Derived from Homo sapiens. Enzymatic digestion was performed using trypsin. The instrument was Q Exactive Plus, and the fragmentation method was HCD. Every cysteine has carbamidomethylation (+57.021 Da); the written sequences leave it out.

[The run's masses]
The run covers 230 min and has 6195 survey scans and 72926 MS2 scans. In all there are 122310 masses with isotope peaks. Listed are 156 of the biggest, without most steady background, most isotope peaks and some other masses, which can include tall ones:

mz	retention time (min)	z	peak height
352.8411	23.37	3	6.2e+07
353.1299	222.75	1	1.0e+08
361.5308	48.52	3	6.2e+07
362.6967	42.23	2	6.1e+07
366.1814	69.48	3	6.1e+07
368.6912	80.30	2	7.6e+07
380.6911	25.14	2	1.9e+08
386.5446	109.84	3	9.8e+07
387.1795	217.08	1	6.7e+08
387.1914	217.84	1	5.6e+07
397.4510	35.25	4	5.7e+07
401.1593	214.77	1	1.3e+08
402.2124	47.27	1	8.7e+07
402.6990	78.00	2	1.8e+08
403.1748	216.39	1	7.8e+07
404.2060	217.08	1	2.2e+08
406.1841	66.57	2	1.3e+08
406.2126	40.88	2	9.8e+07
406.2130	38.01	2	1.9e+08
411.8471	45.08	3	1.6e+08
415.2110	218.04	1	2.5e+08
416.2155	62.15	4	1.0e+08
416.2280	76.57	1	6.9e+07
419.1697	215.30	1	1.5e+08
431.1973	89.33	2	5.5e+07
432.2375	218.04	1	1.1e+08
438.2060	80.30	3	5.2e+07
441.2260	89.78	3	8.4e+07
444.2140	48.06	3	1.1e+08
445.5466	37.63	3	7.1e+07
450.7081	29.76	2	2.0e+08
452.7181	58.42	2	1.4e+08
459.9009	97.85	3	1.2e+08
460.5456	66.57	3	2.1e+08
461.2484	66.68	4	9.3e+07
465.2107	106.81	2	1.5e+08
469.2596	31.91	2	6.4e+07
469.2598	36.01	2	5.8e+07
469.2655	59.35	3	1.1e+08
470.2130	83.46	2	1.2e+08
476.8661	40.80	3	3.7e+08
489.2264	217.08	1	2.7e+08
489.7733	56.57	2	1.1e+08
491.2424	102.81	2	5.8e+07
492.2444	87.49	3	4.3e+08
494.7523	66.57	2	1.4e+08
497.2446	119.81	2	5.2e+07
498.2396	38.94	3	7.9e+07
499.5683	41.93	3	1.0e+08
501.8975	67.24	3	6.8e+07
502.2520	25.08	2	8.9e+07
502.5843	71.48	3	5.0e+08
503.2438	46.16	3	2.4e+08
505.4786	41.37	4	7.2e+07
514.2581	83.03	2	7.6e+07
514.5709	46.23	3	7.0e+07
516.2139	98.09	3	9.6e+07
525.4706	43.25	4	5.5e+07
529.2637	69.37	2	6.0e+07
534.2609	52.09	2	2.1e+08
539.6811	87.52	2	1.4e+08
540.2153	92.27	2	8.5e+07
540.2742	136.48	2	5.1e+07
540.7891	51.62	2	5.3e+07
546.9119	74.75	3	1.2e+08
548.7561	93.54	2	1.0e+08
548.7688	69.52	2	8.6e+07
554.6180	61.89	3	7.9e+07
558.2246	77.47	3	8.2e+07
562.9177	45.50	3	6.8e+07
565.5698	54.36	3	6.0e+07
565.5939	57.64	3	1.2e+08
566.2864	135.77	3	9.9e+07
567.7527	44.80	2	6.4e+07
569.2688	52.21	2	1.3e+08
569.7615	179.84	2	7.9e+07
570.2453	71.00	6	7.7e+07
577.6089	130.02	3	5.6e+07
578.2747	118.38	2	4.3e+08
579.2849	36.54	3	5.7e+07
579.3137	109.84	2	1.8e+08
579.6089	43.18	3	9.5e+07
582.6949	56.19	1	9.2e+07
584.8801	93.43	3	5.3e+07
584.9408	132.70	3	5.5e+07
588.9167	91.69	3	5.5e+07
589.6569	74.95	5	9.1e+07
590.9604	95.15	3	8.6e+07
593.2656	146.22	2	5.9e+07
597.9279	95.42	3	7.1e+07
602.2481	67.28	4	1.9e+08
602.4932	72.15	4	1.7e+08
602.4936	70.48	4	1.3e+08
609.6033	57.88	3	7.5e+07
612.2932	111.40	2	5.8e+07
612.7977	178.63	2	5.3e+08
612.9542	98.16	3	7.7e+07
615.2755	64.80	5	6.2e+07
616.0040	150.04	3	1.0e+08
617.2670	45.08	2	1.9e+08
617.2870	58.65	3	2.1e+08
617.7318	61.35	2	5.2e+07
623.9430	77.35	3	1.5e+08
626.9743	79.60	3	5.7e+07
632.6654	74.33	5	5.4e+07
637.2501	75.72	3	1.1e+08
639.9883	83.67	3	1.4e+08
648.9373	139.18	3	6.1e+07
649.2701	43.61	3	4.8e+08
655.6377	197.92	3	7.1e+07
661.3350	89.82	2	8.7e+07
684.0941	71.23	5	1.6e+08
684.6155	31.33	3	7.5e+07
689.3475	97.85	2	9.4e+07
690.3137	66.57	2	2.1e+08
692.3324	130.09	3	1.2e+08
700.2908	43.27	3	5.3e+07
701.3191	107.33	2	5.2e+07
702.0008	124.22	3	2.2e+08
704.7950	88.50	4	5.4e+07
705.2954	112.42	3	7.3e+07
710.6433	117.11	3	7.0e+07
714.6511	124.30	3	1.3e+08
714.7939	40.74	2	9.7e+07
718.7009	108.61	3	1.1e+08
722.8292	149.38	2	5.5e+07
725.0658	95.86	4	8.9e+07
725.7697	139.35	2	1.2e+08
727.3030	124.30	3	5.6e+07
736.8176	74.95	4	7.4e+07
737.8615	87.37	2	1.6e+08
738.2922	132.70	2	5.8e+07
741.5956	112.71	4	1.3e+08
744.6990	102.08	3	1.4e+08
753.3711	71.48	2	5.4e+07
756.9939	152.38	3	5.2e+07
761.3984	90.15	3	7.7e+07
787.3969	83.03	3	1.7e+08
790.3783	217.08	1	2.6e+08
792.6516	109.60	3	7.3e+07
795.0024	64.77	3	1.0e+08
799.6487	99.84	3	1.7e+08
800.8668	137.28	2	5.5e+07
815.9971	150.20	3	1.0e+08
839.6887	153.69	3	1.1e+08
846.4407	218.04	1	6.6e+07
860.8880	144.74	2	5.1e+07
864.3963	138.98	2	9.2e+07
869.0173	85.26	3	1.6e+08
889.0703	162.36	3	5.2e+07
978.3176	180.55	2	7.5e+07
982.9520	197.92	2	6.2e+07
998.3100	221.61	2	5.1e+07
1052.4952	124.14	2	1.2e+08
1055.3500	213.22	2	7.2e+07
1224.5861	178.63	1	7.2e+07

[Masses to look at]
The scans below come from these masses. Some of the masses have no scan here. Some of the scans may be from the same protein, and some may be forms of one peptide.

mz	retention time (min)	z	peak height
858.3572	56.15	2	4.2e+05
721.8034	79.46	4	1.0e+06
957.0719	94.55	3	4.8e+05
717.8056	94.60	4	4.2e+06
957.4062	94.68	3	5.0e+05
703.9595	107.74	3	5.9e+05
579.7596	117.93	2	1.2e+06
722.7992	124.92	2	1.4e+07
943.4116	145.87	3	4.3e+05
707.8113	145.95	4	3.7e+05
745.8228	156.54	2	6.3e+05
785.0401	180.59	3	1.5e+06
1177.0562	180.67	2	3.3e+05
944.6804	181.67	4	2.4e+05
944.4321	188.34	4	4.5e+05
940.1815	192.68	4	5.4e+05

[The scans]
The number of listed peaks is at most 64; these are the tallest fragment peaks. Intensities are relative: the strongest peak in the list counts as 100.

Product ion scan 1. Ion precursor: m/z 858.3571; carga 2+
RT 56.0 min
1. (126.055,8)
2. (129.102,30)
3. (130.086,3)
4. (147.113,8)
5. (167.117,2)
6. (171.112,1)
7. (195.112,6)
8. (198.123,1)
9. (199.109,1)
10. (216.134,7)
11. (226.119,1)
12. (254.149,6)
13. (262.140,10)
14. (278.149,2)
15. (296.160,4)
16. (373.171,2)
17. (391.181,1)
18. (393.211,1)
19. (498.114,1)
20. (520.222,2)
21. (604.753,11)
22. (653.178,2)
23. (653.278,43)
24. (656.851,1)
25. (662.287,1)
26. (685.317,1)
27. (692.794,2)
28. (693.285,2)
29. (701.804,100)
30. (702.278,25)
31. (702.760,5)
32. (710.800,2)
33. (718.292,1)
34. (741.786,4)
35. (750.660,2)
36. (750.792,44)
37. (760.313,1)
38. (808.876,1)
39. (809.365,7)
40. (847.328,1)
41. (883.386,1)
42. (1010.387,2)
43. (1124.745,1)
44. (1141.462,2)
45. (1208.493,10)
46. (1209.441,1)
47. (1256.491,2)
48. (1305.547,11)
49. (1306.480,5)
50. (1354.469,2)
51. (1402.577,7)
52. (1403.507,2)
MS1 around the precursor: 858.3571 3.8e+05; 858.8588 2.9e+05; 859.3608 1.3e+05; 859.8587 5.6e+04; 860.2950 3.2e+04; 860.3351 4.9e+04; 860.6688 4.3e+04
Likeliest peptide: SKPPPTYES(ph)EEEDK
Est. probability: 0.95
Fragment matches: 701.804 = y(12)-H3PO4++; 750.792 = y(12)++; 653.278 = y(11)-H3PO4++; 129.102 = y(1)-H2O; 702.278 = y(11)++; 604.753 = y(10)-H3PO4++; 1305.547 = y(11)-H3PO4; 262.140 = y(2); 1208.493 = y(10)-H3PO4; 147.113 = y(1); 216.134 = b(2); 809.365 = parent-H3PO4++; 1402.577 = y(12)-H3PO4; 195.112 = internal PP; 1306.480 = y(10); 296.160 = b(3)-NH3; 741.786 = y(12)-H2O++; 130.086 = y(1)-NH3; 1010.387 = y(8)-H3PO4; 167.117 = internal PP-CO; 373.171 = y(3)-H2O; 520.222 = y(4); 1403.507 = y(11); 198.123 = b(2)-H2O; 847.328 = y(7)-H3PO4; 718.292 = y(6)-H3PO4; 1209.441 = y(9); 391.181 = y(3); 685.317 = internal PPPTYE; 393.211 = b(4)-NH3; 199.109 = b(2)-NH3

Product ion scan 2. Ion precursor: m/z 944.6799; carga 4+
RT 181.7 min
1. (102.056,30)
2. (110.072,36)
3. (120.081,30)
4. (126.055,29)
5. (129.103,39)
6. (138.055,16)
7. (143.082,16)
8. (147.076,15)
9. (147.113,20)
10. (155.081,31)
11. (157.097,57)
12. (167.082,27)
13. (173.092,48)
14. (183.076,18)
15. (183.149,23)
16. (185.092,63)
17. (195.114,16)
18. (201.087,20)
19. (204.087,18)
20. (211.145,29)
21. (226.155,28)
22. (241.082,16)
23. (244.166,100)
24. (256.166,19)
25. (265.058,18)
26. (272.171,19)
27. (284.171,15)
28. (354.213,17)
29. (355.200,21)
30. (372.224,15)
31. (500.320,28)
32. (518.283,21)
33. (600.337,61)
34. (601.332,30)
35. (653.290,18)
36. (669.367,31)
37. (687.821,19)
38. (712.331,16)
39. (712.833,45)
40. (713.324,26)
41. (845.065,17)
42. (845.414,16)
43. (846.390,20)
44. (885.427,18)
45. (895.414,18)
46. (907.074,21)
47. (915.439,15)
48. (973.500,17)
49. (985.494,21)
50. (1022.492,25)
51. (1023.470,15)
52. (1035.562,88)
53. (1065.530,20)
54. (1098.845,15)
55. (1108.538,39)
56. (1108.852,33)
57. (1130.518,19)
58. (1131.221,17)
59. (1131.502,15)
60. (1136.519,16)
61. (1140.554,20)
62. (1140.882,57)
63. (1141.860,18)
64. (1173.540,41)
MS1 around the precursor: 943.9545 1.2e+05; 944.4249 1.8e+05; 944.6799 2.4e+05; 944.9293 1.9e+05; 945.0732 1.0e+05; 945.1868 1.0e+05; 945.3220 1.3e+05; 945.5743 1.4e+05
Likeliest peptide: EAPSPLM(ox)IHS(ph)PQMSQFQSLTHQS(ph)PPQQNVQPK picked at isotope +2
Est. probability: 0.20
Alternative assignments: EAPS(ph)PLM(ox)IHSPQMSQFQSLTHQS(ph)PPQQNVQPK picked at isotope +2 (confidence 0.20); EAPSPLMIHS(ph)PQM(ox)SQFQSLTHQS(ph)PPQQNVQPK picked at isotope +2 (confidence 0.15); EAPSPLM(ox)IHS(ph)PQMSQFQS(ph)LTHQSPPQQNVQPK picked at isotope +2 (confidence 0.10)
Too few site-determining ions to place the modification firmly.
Fragment matches for the first candidate: 244.166 = y(2); 1035.562 = y(9); 173.092 = a(2); 129.103 = y(1)-H2O; 110.072 = Imm-H; 102.056 = a(1); 120.081 = Imm-F; 226.155 = y(2)-H2O; 1022.492 = y(17)++; 355.200 = y(3)-NH3; 518.283 = y(9)++; 201.087 = b(2); 147.113 = y(1); 1130.518 = y(28)+++; 183.076 = b(2)-H2O; 354.213 = y(3)-H2O; 973.500 = y(17)-H3PO4++; 372.224 = y(3)

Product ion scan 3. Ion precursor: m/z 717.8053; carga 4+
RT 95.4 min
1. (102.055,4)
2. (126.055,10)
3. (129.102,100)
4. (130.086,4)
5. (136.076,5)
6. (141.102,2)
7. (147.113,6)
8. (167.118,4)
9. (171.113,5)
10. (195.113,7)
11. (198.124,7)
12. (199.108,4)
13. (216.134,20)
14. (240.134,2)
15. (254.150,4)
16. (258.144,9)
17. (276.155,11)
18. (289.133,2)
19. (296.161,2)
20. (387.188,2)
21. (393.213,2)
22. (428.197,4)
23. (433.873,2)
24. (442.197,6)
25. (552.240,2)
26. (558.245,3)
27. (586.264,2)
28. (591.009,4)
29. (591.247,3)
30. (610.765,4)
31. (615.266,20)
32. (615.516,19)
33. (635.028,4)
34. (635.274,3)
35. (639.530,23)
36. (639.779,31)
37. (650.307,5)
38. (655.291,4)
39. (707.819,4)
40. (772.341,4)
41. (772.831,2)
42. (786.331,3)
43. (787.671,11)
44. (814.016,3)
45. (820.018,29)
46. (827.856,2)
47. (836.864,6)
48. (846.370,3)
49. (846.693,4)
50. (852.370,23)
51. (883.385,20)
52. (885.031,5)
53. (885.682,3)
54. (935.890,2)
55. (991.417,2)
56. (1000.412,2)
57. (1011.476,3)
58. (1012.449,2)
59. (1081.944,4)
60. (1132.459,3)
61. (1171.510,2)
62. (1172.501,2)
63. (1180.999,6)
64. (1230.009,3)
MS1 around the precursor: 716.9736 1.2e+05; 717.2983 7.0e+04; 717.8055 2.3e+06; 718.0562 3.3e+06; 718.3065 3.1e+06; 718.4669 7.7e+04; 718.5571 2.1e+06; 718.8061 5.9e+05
Likeliest peptide: SKPPPTYES(ph)EEEDKCKPMSYEEK
Est. probability: 0.98
Fragment matches: 129.102 = y(1)-H2O; 883.385 = y(7); 216.134 = b(2); 276.155 = y(2); 258.144 = y(2)-H2O; 198.124 = b(2)-H2O; 147.113 = y(1); 836.864 = y(13)++; 442.197 = y(7)++; 1180.999 = y(19)-H3PO4++; 650.307 = y(10)++; 136.076 = Imm-Y; 885.031 = y(21)+++; 199.108 = b(2)-NH3; 772.341 = y(12)++; 102.055 = Imm-E; 1081.944 = y(17)-H3PO4++; 130.086 = y(1)-NH3; 655.291 = y(5); 254.150 = b(5)++; 707.819 = y(11)++; 1011.476 = y(8); 558.245 = y(13)+++; 786.331 = y(6); 393.213 = b(4)-NH3; 827.856 = y(13)-H2O++; 296.161 = b(3)-NH3; 387.188 = y(3)-H2O; 935.890 = y(15)-H3PO4++; 1171.510 = y(9); 1000.412 = y(16)-H3PO4++; 433.873 = y(10)+++; 586.264 = y(9)++

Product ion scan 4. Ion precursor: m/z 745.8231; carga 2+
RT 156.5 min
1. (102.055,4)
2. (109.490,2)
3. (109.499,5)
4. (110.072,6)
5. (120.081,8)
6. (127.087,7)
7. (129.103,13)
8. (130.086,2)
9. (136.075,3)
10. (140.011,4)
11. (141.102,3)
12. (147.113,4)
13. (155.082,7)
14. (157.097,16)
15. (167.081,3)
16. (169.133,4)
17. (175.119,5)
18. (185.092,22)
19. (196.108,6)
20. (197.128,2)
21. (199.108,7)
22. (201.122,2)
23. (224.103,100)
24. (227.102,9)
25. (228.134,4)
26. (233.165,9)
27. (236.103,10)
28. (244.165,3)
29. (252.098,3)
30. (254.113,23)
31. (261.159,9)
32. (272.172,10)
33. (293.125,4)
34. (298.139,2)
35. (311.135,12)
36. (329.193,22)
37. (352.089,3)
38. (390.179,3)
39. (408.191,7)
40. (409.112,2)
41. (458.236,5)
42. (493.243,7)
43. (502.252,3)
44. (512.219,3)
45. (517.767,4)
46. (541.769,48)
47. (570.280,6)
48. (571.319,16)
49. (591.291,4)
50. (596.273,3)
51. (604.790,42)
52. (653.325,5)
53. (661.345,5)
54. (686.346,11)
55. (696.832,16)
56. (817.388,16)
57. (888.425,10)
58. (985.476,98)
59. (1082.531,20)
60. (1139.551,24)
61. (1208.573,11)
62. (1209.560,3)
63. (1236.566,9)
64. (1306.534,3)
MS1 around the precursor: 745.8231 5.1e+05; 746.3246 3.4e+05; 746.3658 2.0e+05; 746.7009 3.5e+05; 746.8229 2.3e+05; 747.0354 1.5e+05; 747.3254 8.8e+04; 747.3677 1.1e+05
Likeliest peptide: SPS(ph)GPPAMDLEGPR
Est. probability: 0.98
Fragment matches: 985.476 = y(9); 541.769 = y(10)++; 604.790 = y(12)-H3PO4++; 1139.551 = y(11); 254.113 = b(3)-H3PO4; 329.193 = y(3); 185.092 = b(2); 1082.531 = y(10); 157.097 = a(2); 696.832 = parent-H3PO4++; 817.388 = y(7); 571.319 = y(5); 311.135 = b(4)-H3PO4; 1208.573 = y(12)-H3PO4; 686.346 = y(6); 272.172 = y(2); 888.425 = y(8); 127.087 = internal GP-CO; 408.191 = b(5)-H3PO4; 155.082 = internal GP; 493.243 = y(9)++; 570.280 = y(11)++; 458.236 = y(4); 175.119 = y(1); 102.055 = Imm-E; 167.081 = b(2)-H2O; 512.219 = internal PPAMD; 352.089 = b(3); 409.112 = b(4)

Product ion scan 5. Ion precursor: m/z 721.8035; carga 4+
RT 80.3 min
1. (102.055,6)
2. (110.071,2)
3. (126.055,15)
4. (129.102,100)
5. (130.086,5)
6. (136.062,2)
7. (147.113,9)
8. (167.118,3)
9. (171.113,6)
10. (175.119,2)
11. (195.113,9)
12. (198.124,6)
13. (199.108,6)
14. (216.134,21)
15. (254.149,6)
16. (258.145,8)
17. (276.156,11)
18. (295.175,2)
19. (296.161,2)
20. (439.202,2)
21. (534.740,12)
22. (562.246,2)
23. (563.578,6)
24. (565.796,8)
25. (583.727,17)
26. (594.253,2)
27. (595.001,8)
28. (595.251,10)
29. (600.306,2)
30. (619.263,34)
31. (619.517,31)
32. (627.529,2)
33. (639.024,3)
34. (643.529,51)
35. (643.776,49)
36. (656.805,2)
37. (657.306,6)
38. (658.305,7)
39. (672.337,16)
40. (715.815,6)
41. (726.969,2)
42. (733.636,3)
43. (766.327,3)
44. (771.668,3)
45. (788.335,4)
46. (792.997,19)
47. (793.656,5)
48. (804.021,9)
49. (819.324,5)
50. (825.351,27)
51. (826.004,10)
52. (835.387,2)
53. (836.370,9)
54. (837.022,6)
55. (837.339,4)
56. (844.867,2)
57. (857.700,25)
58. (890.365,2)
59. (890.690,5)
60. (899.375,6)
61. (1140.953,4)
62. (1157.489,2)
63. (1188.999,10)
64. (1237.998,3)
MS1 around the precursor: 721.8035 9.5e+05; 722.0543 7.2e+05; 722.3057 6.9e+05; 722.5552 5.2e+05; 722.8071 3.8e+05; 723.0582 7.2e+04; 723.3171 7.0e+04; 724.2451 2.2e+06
Likeliest peptide: SKPPPTYES(ph)EEEDKCKPM(ox)SYEEK
Est. probability: 0.45
Alternative assignments: SKPPPTY(ph)ESEEEDKCKPM(ox)SYEEK (confidence 0.25); SKPPPT(ph)YESEEEDKCKPM(ox)SYEEK (confidence 0.20)
Too few site-determining ions to place the modification firmly.
Fragment matches for the first candidate: 129.102 = y(1)-H2O; 216.134 = b(2); 276.156 = y(2); 1188.999 = y(19)-H3PO4++; 147.113 = y(1); 258.145 = y(2)-H2O; 658.305 = y(10)++; 199.108 = b(2)-NH3; 899.375 = y(7); 254.149 = b(5)++; 715.815 = y(11)++; 102.055 = Imm-E; 198.124 = b(2)-H2O; 563.578 = y(13)+++; 130.086 = y(1)-NH3; 1237.998 = y(19)++; 594.253 = y(9)++; 890.365 = y(21)+++; 295.175 = b(3)-H2O; 835.387 = y(7)-CH4SO; 296.161 = b(3)-NH3; 844.867 = y(13)++; 439.202 = y(10)+++

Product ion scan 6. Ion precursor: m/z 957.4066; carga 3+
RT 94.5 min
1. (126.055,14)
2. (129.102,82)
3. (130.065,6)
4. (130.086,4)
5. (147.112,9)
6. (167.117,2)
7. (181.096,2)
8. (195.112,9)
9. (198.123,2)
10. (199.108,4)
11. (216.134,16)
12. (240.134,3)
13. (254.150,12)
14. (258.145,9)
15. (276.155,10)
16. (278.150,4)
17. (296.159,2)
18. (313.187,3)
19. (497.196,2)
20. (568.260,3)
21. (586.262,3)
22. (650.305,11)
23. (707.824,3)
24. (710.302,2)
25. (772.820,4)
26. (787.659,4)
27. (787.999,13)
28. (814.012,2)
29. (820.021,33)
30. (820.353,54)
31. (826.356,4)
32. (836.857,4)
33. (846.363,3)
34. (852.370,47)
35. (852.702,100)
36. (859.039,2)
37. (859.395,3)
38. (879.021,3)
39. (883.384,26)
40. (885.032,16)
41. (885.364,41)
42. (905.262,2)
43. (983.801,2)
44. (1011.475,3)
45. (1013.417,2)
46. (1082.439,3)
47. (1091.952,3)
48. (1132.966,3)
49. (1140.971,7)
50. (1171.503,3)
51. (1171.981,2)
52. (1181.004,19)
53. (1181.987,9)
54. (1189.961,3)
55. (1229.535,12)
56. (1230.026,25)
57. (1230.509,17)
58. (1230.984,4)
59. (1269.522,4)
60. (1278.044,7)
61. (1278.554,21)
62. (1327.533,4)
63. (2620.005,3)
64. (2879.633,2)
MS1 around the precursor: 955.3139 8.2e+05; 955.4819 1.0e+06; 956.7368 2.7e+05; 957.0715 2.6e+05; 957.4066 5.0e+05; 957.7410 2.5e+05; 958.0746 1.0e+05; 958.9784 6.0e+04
Likeliest peptide: SKPPPTYES(ph)EEEDKCKPMSYEEK picked at isotope +2
Est. probability: 0.55
Alternative assignments: SKPPPT(ph)YESEEEDKCKPMSYEEK picked at isotope +2 (confidence 0.40)
Too few site-determining ions to place the modification firmly.
Fragment matches for the first candidate: 129.102 = y(1)-H2O; 885.364 = y(21)+++ isotope; 883.384 = y(7); 1278.554 = y(21)-H3PO4++ isotope; 1181.004 = y(19)-H3PO4++; 885.032 = y(21)+++; 216.134 = b(2); 254.150 = b(5)++; 1229.535 = y(20)-H3PO4++; 650.305 = y(10)++; 276.155 = y(2); 258.145 = y(2)-H2O; 147.112 = y(1); 1278.044 = y(21)-H3PO4++; 130.086 = y(1)-NH3; 836.857 = y(13)++; 199.108 = b(2)-NH3; 1269.522 = y(20)-H2O++; 1171.503 = y(9); 568.260 = y(4); 586.262 = y(9)++; 1011.475 = y(8); 313.187 = b(3); 707.824 = y(11)++; 296.159 = b(3)-NH3; 198.123 = b(2)-H2O

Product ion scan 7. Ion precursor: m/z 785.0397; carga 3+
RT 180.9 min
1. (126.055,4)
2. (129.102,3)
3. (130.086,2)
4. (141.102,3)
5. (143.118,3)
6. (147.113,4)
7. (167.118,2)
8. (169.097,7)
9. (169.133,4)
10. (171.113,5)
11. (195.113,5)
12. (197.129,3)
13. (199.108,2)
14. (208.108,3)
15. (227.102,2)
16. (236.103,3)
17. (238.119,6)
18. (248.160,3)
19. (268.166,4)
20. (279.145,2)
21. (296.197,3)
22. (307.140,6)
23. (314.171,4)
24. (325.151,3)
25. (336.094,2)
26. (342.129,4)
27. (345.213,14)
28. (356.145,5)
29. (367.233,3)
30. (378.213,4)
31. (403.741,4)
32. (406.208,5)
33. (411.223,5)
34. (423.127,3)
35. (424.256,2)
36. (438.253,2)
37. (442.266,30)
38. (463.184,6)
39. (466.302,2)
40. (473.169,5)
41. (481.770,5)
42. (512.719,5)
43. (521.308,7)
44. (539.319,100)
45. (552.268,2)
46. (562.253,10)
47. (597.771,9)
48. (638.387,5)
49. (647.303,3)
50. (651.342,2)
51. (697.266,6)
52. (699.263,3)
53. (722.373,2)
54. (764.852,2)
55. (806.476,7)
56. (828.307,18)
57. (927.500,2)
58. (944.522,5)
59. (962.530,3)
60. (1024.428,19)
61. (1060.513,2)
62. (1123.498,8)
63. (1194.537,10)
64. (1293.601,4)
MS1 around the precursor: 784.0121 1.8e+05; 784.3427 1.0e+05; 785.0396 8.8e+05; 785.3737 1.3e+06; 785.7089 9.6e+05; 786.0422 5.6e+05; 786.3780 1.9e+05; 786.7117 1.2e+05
Likeliest peptide: MPDEPEEPVVAVSS(ph)PAVPPPTK
Est. probability: 0.95
Fragment matches: 539.319 = y(5); 442.266 = y(4); 1024.428 = b(9); 828.307 = b(7); 345.213 = y(3); 1194.537 = b(11); 1123.498 = b(10); 169.097 = internal PA; 521.308 = y(5)-H2O; 806.476 = y(8); 697.266 = internal PDEPEE; 171.113 = internal VA; 473.169 = b(4); 481.770 = y(10)-H3PO4++; 638.387 = y(6); 356.145 = internal EPE; 195.113 = internal PP; 1293.601 = b(12); 403.741 = y(8)++; 342.129 = internal PDE; 169.133 = internal PV-CO; 147.113 = y(1); 268.166 = internal PAV; 141.102 = internal PA-CO; 129.102 = y(1)-H2O; 143.118 = internal VA-CO; 423.127 = internal SS(ph)PA; 197.129 = internal PV; 296.197 = internal PVV; 962.530 = y(10)-H3PO4; 248.160 = y(2); 367.233 = internal PVVA; 699.263 = b(6); 336.094 = internal S(ph)PA; 552.268 = internal PEEPV; 438.253 = y(9)-H3PO4++; 227.102 = internal EP; 199.108 = internal PT; 1060.513 = y(10); 130.086 = y(1)-NH3; 167.118 = internal PP-CO; 424.256 = y(4)-H2O; 466.302 = internal PVVAV

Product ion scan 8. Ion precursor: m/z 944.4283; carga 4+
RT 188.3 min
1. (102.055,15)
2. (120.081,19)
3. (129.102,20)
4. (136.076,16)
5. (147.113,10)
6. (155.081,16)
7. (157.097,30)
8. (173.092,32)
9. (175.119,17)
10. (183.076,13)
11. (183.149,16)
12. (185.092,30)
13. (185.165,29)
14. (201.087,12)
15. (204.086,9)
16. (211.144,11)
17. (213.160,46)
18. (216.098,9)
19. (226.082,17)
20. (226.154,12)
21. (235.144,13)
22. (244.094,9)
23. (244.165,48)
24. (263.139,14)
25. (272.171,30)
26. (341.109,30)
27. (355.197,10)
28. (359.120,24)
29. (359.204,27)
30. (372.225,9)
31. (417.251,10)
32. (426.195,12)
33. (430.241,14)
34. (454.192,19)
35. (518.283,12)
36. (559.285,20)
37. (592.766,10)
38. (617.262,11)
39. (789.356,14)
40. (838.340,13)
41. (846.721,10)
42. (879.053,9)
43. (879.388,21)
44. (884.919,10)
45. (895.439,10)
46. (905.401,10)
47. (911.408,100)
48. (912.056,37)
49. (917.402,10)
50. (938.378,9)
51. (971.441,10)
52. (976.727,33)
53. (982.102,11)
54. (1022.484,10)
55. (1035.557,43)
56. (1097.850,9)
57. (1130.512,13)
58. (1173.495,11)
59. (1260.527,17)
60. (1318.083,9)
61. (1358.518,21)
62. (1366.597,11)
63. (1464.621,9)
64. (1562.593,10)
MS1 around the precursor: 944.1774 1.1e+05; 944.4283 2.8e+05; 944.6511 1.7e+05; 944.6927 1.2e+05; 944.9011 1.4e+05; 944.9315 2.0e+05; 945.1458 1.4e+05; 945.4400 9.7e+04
Likeliest peptide: EAPS(ph)PLM(ox)IHSPQMSQFQSLTHQS(ph)PPQQNVQPK picked at isotope +1
Est. probability: 0.15
Alternative assignments: EAPSPLM(ox)IHS(ph)PQMSQFQSLTHQS(ph)PPQQNVQPK picked at isotope +1 (confidence 0.15); EAPS(ph)PLMIHSPQM(ox)SQFQSLTHQS(ph)PPQQNVQPK picked at isotope +1 (confidence 0.10)
Too few site-determining ions to place the modification firmly.
Fragment matches for the first candidate: 244.165 = y(2); 1035.557 = y(9); 173.092 = a(2); 129.102 = y(1)-H2O; 120.081 = Imm-F; 102.055 = a(1); 183.076 = b(2)-H2O; 201.087 = b(2); 518.283 = y(9)++; 226.154 = y(2)-H2O; 1366.597 = b(12)-H2O; 147.113 = y(1); 1022.484 = y(17)++; 355.197 = y(3)-NH3; 884.919 = y(15)++; 372.225 = y(3)

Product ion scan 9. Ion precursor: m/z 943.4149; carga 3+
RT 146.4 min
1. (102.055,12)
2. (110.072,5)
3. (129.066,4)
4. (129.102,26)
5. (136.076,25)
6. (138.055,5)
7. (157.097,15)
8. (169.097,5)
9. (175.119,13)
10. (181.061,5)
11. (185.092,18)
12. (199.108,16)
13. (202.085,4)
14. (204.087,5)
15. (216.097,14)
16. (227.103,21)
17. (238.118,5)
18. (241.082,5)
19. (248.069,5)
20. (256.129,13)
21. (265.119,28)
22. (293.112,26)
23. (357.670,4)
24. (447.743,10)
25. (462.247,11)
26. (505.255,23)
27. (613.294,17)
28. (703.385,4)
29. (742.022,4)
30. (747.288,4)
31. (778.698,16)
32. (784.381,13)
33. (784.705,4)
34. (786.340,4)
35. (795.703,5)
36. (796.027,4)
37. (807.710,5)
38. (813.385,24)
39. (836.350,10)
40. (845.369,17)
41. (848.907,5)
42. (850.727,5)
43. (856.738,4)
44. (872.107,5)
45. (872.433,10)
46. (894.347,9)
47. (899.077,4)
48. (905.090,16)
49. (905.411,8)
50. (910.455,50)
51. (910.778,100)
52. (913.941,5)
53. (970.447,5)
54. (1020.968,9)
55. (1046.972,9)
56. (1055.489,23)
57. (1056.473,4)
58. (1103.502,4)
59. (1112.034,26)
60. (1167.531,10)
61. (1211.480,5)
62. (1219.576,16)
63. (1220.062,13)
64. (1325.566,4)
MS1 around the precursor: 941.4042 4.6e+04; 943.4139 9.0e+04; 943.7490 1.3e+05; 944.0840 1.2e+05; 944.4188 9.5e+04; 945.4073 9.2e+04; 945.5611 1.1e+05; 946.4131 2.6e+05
Likeliest peptide: YESQLS(ph)TNEEKVDTDDRTEGYLR
Est. probability: 0.95
Fragment matches: 265.119 = a(2); 293.112 = b(2); 1112.034 = y(19)-H3PO4++; 136.076 = Imm-Y; 1055.489 = y(18)-H3PO4++; 505.255 = y(8)++; 613.294 = y(10)++; 1219.576 = y(21)-H3PO4++; 784.381 = y(13)++; 175.119 = y(1); 102.055 = Imm-E; 447.743 = y(7)++; 1020.968 = y(17)++; 905.411 = b(8)-H3PO4; 848.907 = y(14)++; 970.447 = y(16)++

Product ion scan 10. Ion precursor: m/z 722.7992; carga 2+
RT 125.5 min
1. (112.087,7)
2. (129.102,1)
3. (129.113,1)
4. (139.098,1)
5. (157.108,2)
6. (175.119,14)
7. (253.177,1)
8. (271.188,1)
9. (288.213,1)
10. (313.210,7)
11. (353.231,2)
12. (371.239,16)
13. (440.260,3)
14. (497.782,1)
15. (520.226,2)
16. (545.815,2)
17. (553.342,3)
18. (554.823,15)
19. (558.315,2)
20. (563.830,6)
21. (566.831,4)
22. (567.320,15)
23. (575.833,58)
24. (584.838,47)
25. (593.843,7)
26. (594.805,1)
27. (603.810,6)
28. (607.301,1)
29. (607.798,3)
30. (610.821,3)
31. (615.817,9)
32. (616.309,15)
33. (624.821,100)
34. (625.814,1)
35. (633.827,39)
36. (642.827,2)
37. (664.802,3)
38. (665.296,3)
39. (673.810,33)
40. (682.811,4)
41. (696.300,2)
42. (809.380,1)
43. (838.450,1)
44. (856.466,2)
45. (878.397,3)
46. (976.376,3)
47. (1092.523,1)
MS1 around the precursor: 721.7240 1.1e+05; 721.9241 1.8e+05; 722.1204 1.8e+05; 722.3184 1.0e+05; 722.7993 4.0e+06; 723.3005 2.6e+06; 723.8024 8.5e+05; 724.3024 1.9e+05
Likeliest peptide: DMGSRDSASS(ph)VPR
Est. probability: 0.85
Fragment matches: 673.810 = parent-H3PO4++; 371.239 = y(3); 175.119 = y(1); 112.087 = Imm-R-NH3; 440.260 = y(4)-H3PO4; 665.296 = y(12)++; 976.376 = b(10)-H3PO4; 696.300 = y(6); 520.226 = y(4)-H2O; 157.108 = y(1)-H2O; 353.231 = y(3)-H2O; 129.113 = Imm-R

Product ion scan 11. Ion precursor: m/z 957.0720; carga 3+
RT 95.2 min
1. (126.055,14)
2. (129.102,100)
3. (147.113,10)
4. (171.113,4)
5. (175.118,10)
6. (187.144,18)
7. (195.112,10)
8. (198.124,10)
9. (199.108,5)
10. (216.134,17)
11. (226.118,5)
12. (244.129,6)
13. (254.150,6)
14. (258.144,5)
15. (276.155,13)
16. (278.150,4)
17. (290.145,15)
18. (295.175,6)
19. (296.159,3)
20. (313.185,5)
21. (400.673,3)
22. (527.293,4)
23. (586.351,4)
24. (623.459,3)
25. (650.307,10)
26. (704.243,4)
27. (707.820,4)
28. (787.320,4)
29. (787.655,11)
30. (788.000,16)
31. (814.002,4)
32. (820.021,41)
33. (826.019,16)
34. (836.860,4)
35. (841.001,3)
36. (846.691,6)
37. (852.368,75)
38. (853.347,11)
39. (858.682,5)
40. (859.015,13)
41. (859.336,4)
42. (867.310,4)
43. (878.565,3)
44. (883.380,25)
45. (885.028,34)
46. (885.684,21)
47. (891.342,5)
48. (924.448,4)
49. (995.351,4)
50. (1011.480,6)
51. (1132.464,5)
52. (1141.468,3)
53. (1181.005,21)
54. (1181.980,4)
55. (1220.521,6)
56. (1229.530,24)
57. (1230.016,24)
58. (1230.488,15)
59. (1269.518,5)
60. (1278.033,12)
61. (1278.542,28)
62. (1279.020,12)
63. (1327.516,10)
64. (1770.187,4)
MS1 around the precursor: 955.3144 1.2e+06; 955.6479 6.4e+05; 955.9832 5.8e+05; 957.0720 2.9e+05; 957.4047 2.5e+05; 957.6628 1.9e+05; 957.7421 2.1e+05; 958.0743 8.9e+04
Likeliest peptide: SKPPPTYES(ph)EEEDKCKPMSYEEK picked at isotope +1
Est. probability: 0.60
Alternative assignments: SKPPPT(ph)YESEEEDKCKPMSYEEK picked at isotope +1 (confidence 0.35)
Too few site-determining ions to place the modification firmly.
Fragment matches for the first candidate: 129.102 = y(1)-H2O; 885.028 = y(21)+++; 883.380 = y(7); 1229.530 = y(20)-H3PO4++; 1181.005 = y(19)-H3PO4++; 216.134 = b(2); 276.155 = y(2); 650.307 = y(10)++; 147.113 = y(1); 198.124 = b(2)-H2O; 254.150 = b(5)++; 1011.480 = y(8); 295.175 = b(3)-H2O; 258.144 = y(2)-H2O; 313.185 = b(3); 1132.464 = y(18)-H3PO4++; 199.108 = b(2)-NH3; 836.860 = y(13)++; 707.820 = y(11)++; 296.159 = b(3)-NH3

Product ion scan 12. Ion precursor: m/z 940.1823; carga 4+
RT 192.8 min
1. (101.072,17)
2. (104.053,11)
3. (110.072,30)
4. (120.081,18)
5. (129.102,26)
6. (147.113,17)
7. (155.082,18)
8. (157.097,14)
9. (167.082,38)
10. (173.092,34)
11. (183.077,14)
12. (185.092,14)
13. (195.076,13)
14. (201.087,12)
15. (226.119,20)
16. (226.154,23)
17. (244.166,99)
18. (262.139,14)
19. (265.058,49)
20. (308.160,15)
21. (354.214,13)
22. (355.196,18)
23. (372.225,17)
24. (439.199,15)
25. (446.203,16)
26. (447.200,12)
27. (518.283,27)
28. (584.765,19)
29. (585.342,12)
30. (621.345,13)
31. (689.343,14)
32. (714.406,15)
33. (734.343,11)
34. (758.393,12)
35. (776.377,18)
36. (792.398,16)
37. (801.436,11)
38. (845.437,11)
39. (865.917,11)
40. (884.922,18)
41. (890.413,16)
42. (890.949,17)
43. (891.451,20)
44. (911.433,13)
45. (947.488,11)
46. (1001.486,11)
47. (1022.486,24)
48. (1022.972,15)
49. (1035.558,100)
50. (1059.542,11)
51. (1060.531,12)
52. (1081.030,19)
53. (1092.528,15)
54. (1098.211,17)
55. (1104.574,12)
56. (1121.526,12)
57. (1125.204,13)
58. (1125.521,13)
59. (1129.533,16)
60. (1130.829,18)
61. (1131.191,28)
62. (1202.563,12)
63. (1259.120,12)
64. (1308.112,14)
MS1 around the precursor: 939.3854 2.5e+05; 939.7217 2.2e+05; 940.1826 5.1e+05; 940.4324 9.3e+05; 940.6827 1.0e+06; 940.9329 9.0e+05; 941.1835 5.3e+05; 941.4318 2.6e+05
Likeliest peptide: EAPS(ph)PLMIHSPQMSQFQSLTHQS(ph)PPQQNVQPK
Est. probability: 0.45
Alternative assignments: EAPSPLMIHS(ph)PQMSQFQSLTHQS(ph)PPQQNVQPK (confidence 0.45)
Too few site-determining ions to place the modification firmly.
Fragment matches for the first candidate: 1035.558 = y(9); 244.166 = y(2); 265.058 = internal PS(ph); 167.082 = internal SP-H2O; 173.092 = a(2); 110.072 = Imm-H; 518.283 = y(9)++; 129.102 = y(1)-H2O; 1022.486 = y(17)++; 226.154 = y(2)-H2O; 226.119 = internal PQ; 884.922 = y(15)++; 120.081 = Imm-F; 355.196 = y(3)-NH3; 147.113 = y(1); 372.225 = y(3); 101.072 = Imm-Q; 157.097 = internal SP-CO; 185.092 = internal SP; 183.077 = b(2)-H2O; 1308.112 = y(22)++; 354.214 = y(3)-H2O; 201.087 = b(2); 1104.574 = y(10)-H3PO4; 1121.526 = y(19)-NH3++; 1202.563 = y(10); 1259.120 = y(22)-H3PO4++; 734.343 = y(12)++; 104.053 = Imm-M

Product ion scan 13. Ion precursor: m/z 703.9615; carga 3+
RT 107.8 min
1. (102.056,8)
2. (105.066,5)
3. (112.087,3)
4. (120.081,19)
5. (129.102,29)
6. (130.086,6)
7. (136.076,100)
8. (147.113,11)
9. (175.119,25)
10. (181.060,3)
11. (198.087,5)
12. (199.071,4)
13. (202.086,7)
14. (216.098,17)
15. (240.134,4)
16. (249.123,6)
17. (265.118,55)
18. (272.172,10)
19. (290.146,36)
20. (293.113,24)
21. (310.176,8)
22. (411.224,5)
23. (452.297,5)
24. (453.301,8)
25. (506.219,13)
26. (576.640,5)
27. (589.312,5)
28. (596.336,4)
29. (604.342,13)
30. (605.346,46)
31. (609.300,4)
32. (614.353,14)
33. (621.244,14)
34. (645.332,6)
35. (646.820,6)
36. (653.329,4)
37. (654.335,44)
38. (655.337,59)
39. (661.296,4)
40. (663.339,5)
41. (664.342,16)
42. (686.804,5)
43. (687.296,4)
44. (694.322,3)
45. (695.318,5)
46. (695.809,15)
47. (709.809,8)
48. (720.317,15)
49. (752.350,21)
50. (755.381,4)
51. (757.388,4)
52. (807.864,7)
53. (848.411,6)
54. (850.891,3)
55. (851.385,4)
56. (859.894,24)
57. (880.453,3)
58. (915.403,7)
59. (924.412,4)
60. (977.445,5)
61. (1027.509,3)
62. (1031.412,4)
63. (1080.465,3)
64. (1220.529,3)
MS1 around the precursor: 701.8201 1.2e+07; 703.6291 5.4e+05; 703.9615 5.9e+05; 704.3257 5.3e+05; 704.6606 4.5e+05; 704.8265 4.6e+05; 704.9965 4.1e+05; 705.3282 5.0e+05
Likeliest peptide: YESQLS(ph)TNEEKVDTDDR picked at isotope +1
Est. probability: 0.95
Fragment matches: 136.076 = Imm-Y; 265.118 = a(2); 290.146 = y(2); 175.119 = y(1); 293.113 = b(2); 859.894 = y(15)-H3PO4++; 752.350 = y(13)-H3PO4++; 216.098 = internal SQ; 695.809 = y(12)-H3PO4++; 720.317 = y(6); 621.244 = y(5); 506.219 = y(4); 102.056 = Imm-E; 848.411 = y(7); 198.087 = internal SQ-H2O; 977.445 = y(8); 661.296 = y(11)++; 924.412 = y(16)-H3PO4++; 1220.529 = y(10); 112.087 = Imm-R-NH3

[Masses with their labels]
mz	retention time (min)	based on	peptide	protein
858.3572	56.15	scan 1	SKPPPTYES(ph)EEEDK	BRD4
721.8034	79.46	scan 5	SKPPPTYES(ph)EEEDKCKPM(ox)SYEEK (site uncertain)	BRD4
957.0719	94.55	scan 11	SKPPPTYES(ph)EEEDKCKPMSYEEK picked at isotope +1 (site uncertain)	BRD4
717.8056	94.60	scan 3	SKPPPTYES(ph)EEEDKCKPMSYEEK	BRD4
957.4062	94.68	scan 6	SKPPPTYES(ph)EEEDKCKPMSYEEK picked at isotope +2 (site uncertain)	BRD4
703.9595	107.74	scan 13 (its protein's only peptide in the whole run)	YESQLS(ph)TNEEKVDTDDR picked at isotope +1	SLC39A6 (rests on one peptide)
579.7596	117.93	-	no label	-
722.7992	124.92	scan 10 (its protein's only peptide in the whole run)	DMGSRDSASS(ph)VPR	ALKBH8 (rests on one peptide)
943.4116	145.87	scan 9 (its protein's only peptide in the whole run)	YESQLS(ph)TNEEKVDTDDRTEGYLR	SLC39A6 (rests on one peptide)
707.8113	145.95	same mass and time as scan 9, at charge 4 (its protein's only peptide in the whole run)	YESQLS(ph)TNEEKVDTDDRTEGYLR	SLC39A6 (rests on one peptide)
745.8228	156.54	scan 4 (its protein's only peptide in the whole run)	SPS(ph)GPPAMDLEGPR	APBA3 (rests on one peptide)
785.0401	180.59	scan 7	MPDEPEEPVVAVSS(ph)PAVPPPTK	BRD4
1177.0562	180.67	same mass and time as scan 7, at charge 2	MPDEPEEPVVAVSS(ph)PAVPPPTK	BRD4
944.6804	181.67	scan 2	EAPSPLM(ox)IHS(ph)PQMSQFQSLTHQS(ph)PPQQNVQPK picked at isotope +2 (only a guess)	BRD4, if the peptide is right
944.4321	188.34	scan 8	EAPS(ph)PLM(ox)IHSPQMSQFQSLTHQS(ph)PPQQNVQPK picked at isotope +1 (only a guess)	BRD4, if the peptide is right
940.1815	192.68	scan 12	EAPS(ph)PLMIHSPQMSQFQSLTHQS(ph)PPQQNVQPK (site uncertain)	BRD4

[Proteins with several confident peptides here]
- Scans 1, 3, 5, 6, 7, 11 and 12: 4 peptides of Bromodomain-containing protein 4 (BRD4, O60885). These scans cover residues 457-478, 593-615 and 1061-1092 of its 1362 residues. Scans 2 and 8 may belong here too.
- Scans 9 and 13: 2 peptides of Zinc transporter ZIP6 (SLC39A6, Q13433). These scans cover residues 473-495 of its 755 residues.